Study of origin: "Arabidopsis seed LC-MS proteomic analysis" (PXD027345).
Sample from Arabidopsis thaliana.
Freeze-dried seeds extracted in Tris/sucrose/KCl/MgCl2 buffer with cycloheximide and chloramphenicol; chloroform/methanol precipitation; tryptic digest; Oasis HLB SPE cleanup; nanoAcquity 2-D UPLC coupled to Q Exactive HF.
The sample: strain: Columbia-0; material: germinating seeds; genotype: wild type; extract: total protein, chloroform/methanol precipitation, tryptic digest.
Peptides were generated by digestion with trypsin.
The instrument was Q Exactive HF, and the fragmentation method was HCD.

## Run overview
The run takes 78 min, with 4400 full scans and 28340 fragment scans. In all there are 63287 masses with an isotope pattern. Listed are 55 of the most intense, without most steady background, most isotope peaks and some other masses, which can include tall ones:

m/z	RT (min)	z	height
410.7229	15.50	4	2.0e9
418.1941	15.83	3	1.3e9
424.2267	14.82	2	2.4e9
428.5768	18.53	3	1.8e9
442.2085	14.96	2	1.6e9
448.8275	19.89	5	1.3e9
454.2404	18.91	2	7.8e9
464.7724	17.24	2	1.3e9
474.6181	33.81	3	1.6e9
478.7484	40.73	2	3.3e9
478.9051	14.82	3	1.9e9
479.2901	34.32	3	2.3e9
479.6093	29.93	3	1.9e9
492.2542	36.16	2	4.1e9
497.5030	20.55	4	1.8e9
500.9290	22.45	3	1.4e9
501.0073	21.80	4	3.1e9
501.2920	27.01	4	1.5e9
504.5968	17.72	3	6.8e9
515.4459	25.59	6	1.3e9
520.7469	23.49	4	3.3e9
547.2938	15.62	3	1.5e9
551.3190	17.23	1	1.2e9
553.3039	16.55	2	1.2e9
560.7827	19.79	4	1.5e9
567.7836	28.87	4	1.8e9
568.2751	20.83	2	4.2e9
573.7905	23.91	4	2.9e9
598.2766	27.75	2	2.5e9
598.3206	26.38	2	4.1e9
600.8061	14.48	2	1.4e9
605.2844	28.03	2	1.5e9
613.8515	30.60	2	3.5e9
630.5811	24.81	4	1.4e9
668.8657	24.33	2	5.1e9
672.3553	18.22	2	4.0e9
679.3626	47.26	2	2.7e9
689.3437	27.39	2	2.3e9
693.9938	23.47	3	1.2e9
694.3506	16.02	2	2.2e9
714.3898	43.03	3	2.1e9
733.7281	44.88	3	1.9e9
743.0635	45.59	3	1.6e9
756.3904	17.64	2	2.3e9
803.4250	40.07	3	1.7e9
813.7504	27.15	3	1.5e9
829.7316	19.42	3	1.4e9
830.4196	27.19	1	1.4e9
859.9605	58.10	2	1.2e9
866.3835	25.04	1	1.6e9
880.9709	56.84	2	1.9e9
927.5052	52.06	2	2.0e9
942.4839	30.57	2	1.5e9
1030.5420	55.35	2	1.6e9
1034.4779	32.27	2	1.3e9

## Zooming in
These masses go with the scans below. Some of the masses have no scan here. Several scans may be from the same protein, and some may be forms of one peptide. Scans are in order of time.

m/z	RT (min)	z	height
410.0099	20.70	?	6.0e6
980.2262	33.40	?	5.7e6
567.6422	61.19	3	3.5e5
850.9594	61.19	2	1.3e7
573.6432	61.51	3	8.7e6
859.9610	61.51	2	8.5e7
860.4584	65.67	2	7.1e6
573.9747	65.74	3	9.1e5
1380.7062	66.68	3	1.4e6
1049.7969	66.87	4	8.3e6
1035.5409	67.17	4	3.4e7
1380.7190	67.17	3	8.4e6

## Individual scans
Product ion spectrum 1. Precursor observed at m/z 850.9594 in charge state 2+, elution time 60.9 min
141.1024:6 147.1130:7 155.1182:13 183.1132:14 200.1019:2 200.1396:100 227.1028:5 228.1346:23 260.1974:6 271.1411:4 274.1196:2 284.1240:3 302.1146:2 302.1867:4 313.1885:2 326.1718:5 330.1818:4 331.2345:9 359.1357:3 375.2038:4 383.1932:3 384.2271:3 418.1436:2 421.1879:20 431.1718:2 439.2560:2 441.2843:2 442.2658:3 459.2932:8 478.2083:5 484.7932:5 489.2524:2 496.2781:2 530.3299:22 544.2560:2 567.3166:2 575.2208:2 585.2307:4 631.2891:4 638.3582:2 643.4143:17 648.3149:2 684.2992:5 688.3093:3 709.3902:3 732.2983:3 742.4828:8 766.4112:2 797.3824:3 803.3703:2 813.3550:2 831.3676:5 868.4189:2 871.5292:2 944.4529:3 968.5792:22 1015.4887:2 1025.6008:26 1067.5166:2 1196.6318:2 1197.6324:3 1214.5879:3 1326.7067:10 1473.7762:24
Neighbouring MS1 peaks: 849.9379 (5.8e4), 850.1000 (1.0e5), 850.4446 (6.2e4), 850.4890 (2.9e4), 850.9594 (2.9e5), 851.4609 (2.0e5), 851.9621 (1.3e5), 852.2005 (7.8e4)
Ranked matches:
  NIFN[Ammonia-loss]GFGPEVIAQALK [0.65]
Assigned peaks: 147.11 y_1, 200.10 int AQ, 200.14 a_2, 227.10 int PE, 228.13 b_2, 260.20 y_2, 271.14 int AQA, 284.12 int GPE, 302.11 int FN[Ammonia-loss]G, 313.19 int IAQ, 326.17 int PEV, 331.23 y_3, 359.14 int N[Ammonia-loss]GFG, 375.20 b_3, 383.19 int GPEV, 384.23 int IAQA, 439.26 int PEVI, 441.28 y_4-H2O, 442.27 y_4-NH3, 459.29 y_4, 484.79 y_9 2+, 530.33 y_5, 643.41 y_6, 742.48 y_7, 813.36 b_8-NH3, 871.53 y_8, 968.58 y_9, 1025.60 y_10, 1326.71 y_13, 1473.78 y_14

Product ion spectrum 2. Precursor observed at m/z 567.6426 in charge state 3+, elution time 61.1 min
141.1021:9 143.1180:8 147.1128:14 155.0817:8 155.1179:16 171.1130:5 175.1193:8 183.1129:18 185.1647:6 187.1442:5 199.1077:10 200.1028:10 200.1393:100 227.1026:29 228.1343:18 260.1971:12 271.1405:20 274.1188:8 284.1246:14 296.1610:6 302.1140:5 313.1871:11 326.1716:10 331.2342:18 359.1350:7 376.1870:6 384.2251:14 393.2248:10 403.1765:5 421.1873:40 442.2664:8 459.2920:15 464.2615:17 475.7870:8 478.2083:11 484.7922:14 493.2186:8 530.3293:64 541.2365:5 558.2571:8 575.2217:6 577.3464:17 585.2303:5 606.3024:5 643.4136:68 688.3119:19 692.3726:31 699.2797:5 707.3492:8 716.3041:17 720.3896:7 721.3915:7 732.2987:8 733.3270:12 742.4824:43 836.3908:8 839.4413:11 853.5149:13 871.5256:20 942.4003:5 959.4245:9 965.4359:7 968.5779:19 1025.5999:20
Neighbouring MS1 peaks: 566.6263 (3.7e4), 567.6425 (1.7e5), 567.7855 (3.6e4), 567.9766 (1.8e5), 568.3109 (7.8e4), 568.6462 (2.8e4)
Ranked matches:
  NIFN[Ammonia-loss]GFGPEVIAQALK [0.70]
Assigned peaks: 147.11 y_1, 155.08 int GP, 199.11 int PE-CO, 200.10 int AQ, 200.14 a_2, 227.10 int PE, 228.13 b_2, 260.20 y_2, 271.14 int AQA, 284.12 int GPE, 302.11 int FN[Ammonia-loss]G, 313.19 int IAQ, 326.17 int PEV, 331.23 y_3, 359.14 int N[Ammonia-loss]GFG, 384.23 int IAQA, 442.27 y_4-NH3, 459.29 y_4, 475.79 y_9-H2O 2+, 484.79 y_9 2+, 530.33 y_5, 643.41 y_6, 716.30 b_7-NH3, 733.33 b_7, 742.48 y_7, 853.51 y_8-H2O, 871.53 y_8, 942.40 b_9-NH3, 959.42 b_9, 968.58 y_9, 1025.60 y_10

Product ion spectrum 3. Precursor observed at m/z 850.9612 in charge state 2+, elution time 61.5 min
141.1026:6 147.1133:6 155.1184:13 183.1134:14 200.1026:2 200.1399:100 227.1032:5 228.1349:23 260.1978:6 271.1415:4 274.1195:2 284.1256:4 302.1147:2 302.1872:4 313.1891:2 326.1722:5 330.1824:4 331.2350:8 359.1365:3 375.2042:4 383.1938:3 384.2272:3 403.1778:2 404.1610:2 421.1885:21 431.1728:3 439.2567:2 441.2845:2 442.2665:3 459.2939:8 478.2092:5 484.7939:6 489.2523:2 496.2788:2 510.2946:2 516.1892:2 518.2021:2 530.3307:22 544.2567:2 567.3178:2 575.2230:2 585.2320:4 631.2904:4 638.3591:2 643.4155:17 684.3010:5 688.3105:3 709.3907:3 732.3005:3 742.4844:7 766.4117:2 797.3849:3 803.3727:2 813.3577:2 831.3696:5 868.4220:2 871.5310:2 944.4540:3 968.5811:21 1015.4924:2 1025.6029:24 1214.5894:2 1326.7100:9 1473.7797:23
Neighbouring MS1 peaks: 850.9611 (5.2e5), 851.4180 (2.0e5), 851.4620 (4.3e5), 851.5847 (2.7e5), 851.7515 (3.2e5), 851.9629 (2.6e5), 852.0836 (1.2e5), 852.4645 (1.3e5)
Ranked matches:
  NIFN[Ammonia-loss]GFGPEVIAQALK [0.65]
Assigned peaks: 147.11 y_1, 200.10 int AQ, 200.14 a_2, 227.10 int PE, 228.13 b_2, 260.20 y_2, 271.14 int AQA, 284.13 int GPE, 302.11 int FN[Ammonia-loss]G, 313.19 int IAQ, 326.17 int PEV, 331.24 y_3, 359.14 int N[Ammonia-loss]GFG, 375.20 b_3, 383.19 int GPEV, 384.23 int IAQA, 439.26 int PEVI, 441.28 y_4-H2O, 442.27 y_4-NH3, 459.29 y_4, 484.79 y_9 2+, 510.29 int PEVIA, 530.33 y_5, 643.42 y_6, 742.48 y_7, 813.36 b_8-NH3, 871.53 y_8, 968.58 y_9, 1025.60 y_10, 1326.71 y_13, 1473.78 y_14

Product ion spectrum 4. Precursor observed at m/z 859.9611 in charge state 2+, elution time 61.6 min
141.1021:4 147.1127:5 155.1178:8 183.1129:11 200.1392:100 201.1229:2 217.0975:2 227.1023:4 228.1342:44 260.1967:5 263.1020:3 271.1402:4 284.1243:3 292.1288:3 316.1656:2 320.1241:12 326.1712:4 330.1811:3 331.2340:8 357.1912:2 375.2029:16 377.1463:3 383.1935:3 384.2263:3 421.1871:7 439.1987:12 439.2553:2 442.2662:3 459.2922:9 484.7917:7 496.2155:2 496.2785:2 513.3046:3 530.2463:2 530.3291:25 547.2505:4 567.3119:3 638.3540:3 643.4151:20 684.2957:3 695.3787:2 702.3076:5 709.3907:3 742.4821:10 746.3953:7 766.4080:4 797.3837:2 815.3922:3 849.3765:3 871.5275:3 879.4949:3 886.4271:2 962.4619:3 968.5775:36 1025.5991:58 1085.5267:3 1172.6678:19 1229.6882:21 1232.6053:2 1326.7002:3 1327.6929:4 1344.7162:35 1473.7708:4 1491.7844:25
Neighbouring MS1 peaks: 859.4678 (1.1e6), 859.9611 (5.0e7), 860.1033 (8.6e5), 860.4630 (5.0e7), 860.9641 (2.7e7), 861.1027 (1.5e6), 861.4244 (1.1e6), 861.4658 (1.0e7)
Ranked matches:
  NIFN[Deamidated]GFGPEVIAQALK [0.99]
Assigned peaks: 147.11 y_1, 200.14 a_2, 227.10 int PE, 228.13 b_2, 260.20 y_2, 263.10 int FN[Deamidated], 271.14 int AQA, 284.12 int GPE, 320.12 int FN[Deamidated]G, 326.17 int PEV, 331.23 y_3, 357.19 b_3-H2O, 375.20 b_3, 377.15 int N[Deamidated]GFG, 383.19 int GPEV, 384.23 int IAQA, 439.26 int PEVI, 442.27 y_4-NH3, 459.29 y_4, 484.79 y_9 2+, 513.30 y_10 2+, 530.33 y_5, 547.25 b_5, 638.35 int PEVIAQ, 643.42 y_6, 742.48 y_7, 746.40 y_14 2+, 871.53 y_8, 968.58 y_9, 1025.60 y_10, 1172.67 y_11, 1229.69 y_12, 1326.70 y_13-H2O, 1327.69 y_13-NH3, 1344.72 y_13, 1473.77 y_14-H2O, 1491.78 y_14

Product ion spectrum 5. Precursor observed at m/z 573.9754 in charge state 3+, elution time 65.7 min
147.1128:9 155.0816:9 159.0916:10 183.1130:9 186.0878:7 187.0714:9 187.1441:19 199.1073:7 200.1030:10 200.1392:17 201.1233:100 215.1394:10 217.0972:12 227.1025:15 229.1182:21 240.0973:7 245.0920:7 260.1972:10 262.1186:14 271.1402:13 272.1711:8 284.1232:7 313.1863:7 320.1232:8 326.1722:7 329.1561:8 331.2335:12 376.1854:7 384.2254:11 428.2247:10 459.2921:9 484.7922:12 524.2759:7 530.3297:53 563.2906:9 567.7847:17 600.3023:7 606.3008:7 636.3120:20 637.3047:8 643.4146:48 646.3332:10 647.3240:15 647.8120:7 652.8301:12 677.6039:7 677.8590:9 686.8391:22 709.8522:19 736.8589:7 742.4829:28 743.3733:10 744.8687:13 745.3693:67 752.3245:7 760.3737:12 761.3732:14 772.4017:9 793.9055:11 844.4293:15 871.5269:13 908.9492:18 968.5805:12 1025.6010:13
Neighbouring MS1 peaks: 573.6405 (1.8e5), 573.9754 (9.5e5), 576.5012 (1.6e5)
Against scan 4, this peptide measures about 1.00 Da heavier. The peaks in common include that scan's y_4, y_5, y_6, y_7, y_8, y_9, y_9 2+ and y_10.
Ranked matches:
  N[Deamidated]IFN[Deamidated]GFGPEVIAQALK [0.85]
  N[Deamidated]IFNGFGPEVIAQALK via the M+1 peak [0.10]
A deamidated peptide is hard to tell from a heavier isotope of the unmodified one.
Assigned peaks (best match): 147.11 y_1, 201.12 a_2, 229.12 b_2, 260.20 y_2, 262.12 int GFG, 271.14 int AQA, 284.12 int GPE, 313.19 int IAQ, 320.12 int FN[Deamidated]G, 326.17 int PEV, 331.23 y_3, 376.19 b_3, 384.23 int IAQA, 459.29 y_4, 484.79 y_9 2+, 530.33 y_5, 643.41 y_6, 742.48 y_7, 752.32 b_7, 871.53 y_8, 968.58 y_9, 1025.60 y_10

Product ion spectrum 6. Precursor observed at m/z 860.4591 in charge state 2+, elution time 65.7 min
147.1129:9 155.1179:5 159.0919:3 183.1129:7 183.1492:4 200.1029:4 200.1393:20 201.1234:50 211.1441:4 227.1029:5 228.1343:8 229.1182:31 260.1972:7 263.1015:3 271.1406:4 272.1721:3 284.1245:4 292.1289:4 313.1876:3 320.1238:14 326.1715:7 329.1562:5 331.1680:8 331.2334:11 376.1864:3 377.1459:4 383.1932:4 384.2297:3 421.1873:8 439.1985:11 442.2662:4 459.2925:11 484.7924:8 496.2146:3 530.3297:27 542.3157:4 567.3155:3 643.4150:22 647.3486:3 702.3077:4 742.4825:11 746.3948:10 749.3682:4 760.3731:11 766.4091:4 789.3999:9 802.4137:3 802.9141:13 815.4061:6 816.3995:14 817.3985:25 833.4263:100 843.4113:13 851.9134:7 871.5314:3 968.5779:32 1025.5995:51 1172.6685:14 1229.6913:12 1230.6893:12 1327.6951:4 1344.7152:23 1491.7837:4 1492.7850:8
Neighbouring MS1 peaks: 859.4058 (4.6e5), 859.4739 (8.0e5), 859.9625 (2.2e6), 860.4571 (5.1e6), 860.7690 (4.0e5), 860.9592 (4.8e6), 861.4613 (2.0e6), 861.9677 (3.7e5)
The same neutral mass as scan 5, at another charge and at about the same time. Recurring here: scan 5's y_4, y_5, y_6, y_7, y_8, y_9, y_9 2+ and y_10.
Ranked matches:
  N[Deamidated]IFN[Deamidated]GFGPEVIAQALK [0.90]
  NIFN[Deamidated]GFGPEVIAQALK via the M+1 peak [0.05]
A deamidated peptide is hard to tell from a heavier isotope of the unmodified one.
Assigned peaks (best match): 147.11 y_1, 200.10 int AQ, 201.12 a_2, 227.10 int PE, 229.12 b_2, 260.20 y_2, 263.10 int FN[Deamidated], 271.14 int AQA, 284.12 int GPE, 313.19 int IAQ, 320.12 int FN[Deamidated]G, 326.17 int PEV, 331.23 y_3, 376.19 b_3, 377.15 int N[Deamidated]GFG, 383.19 int GPEV, 442.27 y_4-NH3, 459.29 y_4, 484.79 y_9 2+, 530.33 y_5, 643.42 y_6, 742.48 y_7, 746.39 y_14 2+, 871.53 y_8, 968.58 y_9, 1025.60 y_10, 1172.67 y_11, 1229.69 y_12, 1230.69 y_12 iso1, 1327.70 y_13-NH3, 1344.72 y_13, 1491.78 y_14

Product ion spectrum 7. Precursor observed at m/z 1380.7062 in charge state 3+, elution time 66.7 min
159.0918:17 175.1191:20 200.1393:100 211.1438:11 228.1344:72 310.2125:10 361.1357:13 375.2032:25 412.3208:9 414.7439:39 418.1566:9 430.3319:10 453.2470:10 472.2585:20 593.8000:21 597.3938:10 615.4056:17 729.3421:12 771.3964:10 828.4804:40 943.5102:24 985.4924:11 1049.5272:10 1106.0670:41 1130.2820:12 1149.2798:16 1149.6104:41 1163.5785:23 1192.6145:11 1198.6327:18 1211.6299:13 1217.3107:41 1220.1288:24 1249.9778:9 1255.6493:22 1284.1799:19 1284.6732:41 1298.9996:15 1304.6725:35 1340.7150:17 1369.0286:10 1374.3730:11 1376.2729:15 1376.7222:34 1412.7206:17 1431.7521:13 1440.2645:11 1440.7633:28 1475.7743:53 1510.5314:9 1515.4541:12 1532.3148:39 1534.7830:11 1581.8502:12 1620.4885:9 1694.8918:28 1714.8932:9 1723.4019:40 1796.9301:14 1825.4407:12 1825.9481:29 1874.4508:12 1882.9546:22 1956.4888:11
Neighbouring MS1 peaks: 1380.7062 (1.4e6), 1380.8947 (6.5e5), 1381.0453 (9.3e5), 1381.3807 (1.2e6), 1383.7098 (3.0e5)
Ranked matches:
  NIFN[Deamidated]GFGPEVIAQALKIDLQTAQQLQNQDDNRGNIVR via the M+1 peak [0.85]
Assigned peaks: 175.12 y_1, 200.14 a_2, 228.13 b_2, 375.20 b_3, 414.74 y_7 2+, 472.26 y_8 2+, 593.80 y_10 2+, 771.40 y_13 2+, 828.48 y_7, 943.51 y_8, 985.49 y_17 2+, 1049.53 y_18 2+, 1106.07 y_19 2+, 1163.58 y_20 2+, 1211.63 y_21-NH3 2+, 1220.13 y_21 2+, 1255.65 y_34 3+, 1284.18 y_22 2+, 1284.67 y_22 2+ iso1, 1304.67 y_35 3+, 1340.72 y_23 2+, 1374.37 p-H2O 3+, 1431.75 y_25-NH3 2+, 1440.26 y_25 2+, 1440.76 y_25 2+ iso1, 1475.77 y_26 2+, 1532.31 y_27 2+, 1581.85 y_28 2+, 1694.89 y_30 2+, 1714.89 y_31-NH3 2+, 1723.40 y_31 2+, 1796.93 y_32 2+, 1825.44 y_33 2+, 1825.95 y_33 2+ iso1, 1874.45 y_34-NH3 2+, 1882.95 y_34 2+, 1956.49 y_35 2+

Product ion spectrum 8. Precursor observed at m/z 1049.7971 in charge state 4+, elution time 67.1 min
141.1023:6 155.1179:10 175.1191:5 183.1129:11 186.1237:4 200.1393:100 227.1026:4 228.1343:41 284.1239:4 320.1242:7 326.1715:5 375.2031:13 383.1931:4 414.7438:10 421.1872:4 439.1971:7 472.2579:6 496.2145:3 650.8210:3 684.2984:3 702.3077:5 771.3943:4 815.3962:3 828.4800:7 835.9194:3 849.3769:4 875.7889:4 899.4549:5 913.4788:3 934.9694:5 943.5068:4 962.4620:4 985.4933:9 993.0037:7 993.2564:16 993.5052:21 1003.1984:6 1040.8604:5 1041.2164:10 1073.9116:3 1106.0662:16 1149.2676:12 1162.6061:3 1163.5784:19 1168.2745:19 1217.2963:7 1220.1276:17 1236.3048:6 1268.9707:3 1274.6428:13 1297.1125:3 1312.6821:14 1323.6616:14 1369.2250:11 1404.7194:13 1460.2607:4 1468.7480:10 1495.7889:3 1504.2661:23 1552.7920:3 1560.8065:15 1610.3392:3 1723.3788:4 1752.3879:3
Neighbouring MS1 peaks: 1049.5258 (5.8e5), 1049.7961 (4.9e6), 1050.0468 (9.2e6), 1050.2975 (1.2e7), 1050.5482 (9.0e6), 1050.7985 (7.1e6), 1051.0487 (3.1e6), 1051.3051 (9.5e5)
Ranked matches:
  NIFNGFGPEVIAQALK[Carboxymethyl]IDLQTAQQLQNQDDNRGNIVR [0.30]
Assigned peaks: 175.12 y_1, 200.14 a_2, 227.10 int PE, 228.13 b_2, 284.12 int GPE, 326.17 int PEV, 375.20 b_3, 383.19 int GPEV, 414.74 y_7 2+, 472.26 y_8 2+, 650.82 y_11 2+, 771.39 y_13 2+, 828.48 y_7, 875.79 y_22 3+, 899.45 y_15 2+, 913.48 y_23 3+, 934.97 y_16 2+, 943.51 y_8, 985.49 y_17 2+, 1041.22 y_27 3+, 1106.07 y_19 2+, 1163.58 y_20 2+, 1220.13 y_21 2+, 1460.26 y_25-H2O 2+, 1560.81 b_28-H2O 2+

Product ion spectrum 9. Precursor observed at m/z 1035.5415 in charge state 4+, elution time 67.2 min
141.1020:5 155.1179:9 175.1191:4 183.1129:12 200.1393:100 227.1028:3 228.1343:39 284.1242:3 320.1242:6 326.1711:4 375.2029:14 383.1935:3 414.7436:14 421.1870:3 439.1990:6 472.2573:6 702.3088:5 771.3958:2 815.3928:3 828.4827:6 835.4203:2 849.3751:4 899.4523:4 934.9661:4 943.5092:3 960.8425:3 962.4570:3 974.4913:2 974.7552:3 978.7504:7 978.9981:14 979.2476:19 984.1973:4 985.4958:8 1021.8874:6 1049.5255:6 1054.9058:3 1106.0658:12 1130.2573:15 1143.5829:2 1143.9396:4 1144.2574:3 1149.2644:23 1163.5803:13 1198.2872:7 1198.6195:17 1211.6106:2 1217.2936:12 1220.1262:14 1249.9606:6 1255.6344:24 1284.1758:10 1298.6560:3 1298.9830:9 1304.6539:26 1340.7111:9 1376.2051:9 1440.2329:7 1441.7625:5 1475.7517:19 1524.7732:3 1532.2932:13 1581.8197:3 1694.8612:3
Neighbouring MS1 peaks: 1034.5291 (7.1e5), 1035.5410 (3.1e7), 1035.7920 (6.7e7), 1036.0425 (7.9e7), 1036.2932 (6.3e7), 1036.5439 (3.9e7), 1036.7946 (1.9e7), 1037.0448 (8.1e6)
Ranked matches:
  NIFN[Deamidated]GFGPEVIAQALKIDLQTAQQLQNQDDNRGNIVR [0.65]
  NIFNGFGPEVIAQALKIDLQTAQQLQNQDDNRGNIVR via the M+1 peak [0.15]
A deamidated peptide is hard to tell from a heavier isotope of the unmodified one.
Assigned peaks (best match): 175.12 y_1, 200.14 a_2, 227.10 int PE, 228.13 b_2, 284.12 int GPE, 320.12 int FN[Deamidated]G, 326.17 int PEV, 375.20 b_3, 383.19 int GPEV, 414.74 y_7 2+, 472.26 y_8 2+, 771.40 y_13 2+, 828.48 y_7, 835.42 y_14 2+, 899.45 y_15 2+, 934.97 y_16 2+, 943.51 y_8, 978.75 y_35 4+, 979.00 y_35 4+ iso1, 979.25 y_35 4+ iso2, 984.20 y_26 3+, 985.50 y_17 2+, 1021.89 y_27 3+, 1049.53 y_18 2+, 1054.91 y_28 3+, 1106.07 y_19 2+, 1130.26 y_30 3+, 1149.26 y_31 3+, 1163.58 y_20 2+, 1198.29 y_32 3+, 1198.62 y_32 3+ iso1, 1211.61 y_21-NH3 2+, 1217.29 y_33 3+, 1220.13 y_21 2+, 1255.63 y_34 3+, 1284.18 y_22 2+, 1304.65 y_35 3+, 1340.71 y_23 2+, 1376.21 y_24 2+, 1440.23 y_25 2+, 1475.75 y_26 2+, 1524.77 y_13-NH3, 1532.29 y_27 2+

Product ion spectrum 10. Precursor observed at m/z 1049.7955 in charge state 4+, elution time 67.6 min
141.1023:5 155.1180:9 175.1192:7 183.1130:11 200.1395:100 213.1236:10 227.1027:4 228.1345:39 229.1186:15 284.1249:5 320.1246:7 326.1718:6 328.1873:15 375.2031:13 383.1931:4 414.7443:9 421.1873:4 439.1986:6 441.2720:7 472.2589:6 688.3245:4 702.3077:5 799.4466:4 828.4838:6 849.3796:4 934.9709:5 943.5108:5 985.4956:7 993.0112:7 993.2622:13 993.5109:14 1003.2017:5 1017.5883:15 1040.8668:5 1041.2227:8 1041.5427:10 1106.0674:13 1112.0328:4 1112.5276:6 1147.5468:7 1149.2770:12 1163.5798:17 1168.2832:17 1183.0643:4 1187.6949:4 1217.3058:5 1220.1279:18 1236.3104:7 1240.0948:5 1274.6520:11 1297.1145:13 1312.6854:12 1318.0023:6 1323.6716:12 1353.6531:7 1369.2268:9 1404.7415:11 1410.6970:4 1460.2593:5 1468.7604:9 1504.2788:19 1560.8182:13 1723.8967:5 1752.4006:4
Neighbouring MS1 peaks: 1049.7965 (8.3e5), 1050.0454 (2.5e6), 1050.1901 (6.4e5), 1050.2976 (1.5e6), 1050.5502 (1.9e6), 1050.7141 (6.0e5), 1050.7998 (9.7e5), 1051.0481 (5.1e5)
Ranked matches:
  NIFNGFGPEVIAQALK[Carboxymethyl]IDLQTAQQLQNQDDNRGNIVR [0.35]
Assigned peaks: 175.12 y_1, 200.14 a_2, 227.10 int PE, 228.13 b_2, 229.12 int EV, 284.12 int GPE, 326.17 int PEV, 375.20 b_3, 383.19 int GPEV, 414.74 y_7 2+, 472.26 y_8 2+, 828.48 y_7, 934.97 y_16 2+, 943.51 y_8, 985.50 y_17 2+, 993.01 y_35 4+, 993.26 y_35 4+ iso1, 993.51 b_18 2+, 1041.22 y_27 3+, 1041.54 b_19-NH3 2+, 1106.07 y_19 2+, 1163.58 y_20 2+, 1220.13 y_21 2+, 1274.65 y_34 3+, 1323.67 y_35 3+, 1410.70 y_12-H2O, 1460.26 y_25-H2O 2+, 1560.82 b_28-H2O 2+, 1723.90 y_30 2+, 1752.40 y_31 2+

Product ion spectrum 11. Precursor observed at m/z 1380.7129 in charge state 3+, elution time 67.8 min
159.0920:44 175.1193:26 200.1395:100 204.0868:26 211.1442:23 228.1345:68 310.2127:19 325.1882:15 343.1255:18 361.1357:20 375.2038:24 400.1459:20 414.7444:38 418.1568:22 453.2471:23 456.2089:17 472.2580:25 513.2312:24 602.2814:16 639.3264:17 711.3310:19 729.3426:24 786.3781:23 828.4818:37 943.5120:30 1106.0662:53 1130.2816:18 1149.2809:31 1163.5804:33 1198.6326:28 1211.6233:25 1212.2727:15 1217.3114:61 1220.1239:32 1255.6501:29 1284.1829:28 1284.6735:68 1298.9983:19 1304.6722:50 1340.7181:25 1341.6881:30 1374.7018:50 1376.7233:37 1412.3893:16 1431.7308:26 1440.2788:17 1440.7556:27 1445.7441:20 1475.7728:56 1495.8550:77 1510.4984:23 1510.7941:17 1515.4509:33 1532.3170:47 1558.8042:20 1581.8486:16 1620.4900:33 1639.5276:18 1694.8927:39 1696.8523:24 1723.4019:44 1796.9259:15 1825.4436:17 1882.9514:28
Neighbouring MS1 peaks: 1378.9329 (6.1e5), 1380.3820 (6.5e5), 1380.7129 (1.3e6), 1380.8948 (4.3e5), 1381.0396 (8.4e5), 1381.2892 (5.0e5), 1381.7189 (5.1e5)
Ranked matches:
  NIFN[Deamidated]GFGPEVIAQALKIDLQTAQQLQNQDDNRGNIVR via the M+1 peak [0.90]
Assigned peaks: 175.12 y_1, 200.14 a_2, 228.13 b_2, 375.20 b_3, 414.74 y_7 2+, 472.26 y_8 2+, 828.48 y_7, 943.51 y_8, 1106.07 y_19 2+, 1163.58 y_20 2+, 1211.62 y_21-NH3 2+, 1220.12 y_21 2+, 1255.65 y_34 3+, 1284.18 y_22 2+, 1284.67 y_22 2+ iso1, 1304.67 y_35 3+, 1340.72 y_23 2+, 1374.70 p-NH3 3+, 1431.73 y_25-NH3 2+, 1440.28 y_25 2+, 1475.77 y_26 2+, 1532.32 y_27 2+, 1581.85 y_28 2+, 1694.89 y_30 2+, 1723.40 y_31 2+, 1796.93 y_32 2+, 1825.44 y_33 2+, 1882.95 y_34 2+

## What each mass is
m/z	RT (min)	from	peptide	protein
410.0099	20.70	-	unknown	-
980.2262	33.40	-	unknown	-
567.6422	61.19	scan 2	NIFN[Ammonia-loss]GFGPEVIAQALK (uncertain)	CRA1, if the peptide is right
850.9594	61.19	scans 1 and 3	NIFN[Ammonia-loss]GFGPEVIAQALK (uncertain)	CRA1, if the peptide is right
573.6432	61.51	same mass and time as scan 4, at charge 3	NIFN[Deamidated]GFGPEVIAQALK	CRA1
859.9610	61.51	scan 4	NIFN[Deamidated]GFGPEVIAQALK	CRA1
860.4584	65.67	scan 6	N[Deamidated]IFN[Deamidated]GFGPEVIAQALK	CRA1
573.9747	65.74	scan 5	N[Deamidated]IFN[Deamidated]GFGPEVIAQALK	CRA1
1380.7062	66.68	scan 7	NIFN[Deamidated]GFGPEVIAQALKIDLQTAQQLQNQDDNRGNIVR via the M+1 peak	CRA1
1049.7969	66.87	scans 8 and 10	NIFNGFGPEVIAQALK[Carboxymethyl]IDLQTAQQLQNQDDNRGNIVR (only a guess)	CRA1, if the peptide is right
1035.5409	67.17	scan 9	NIFN[Deamidated]GFGPEVIAQALKIDLQTAQQLQNQDDNRGNIVR (uncertain)	CRA1, if the peptide is right
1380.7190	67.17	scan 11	NIFN[Deamidated]GFGPEVIAQALKIDLQTAQQLQNQDDNRGNIVR via the M+1 peak	CRA1

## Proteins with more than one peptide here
- Scans 4, 5, 6, 7 and 11: 2 peptides of 12S seed storage protein CRA1 (CRA1, P15455). These scans cover residues 214-250 of its 472 residues. Scans 1, 2, 3, 8, 9 and 10 may belong here too.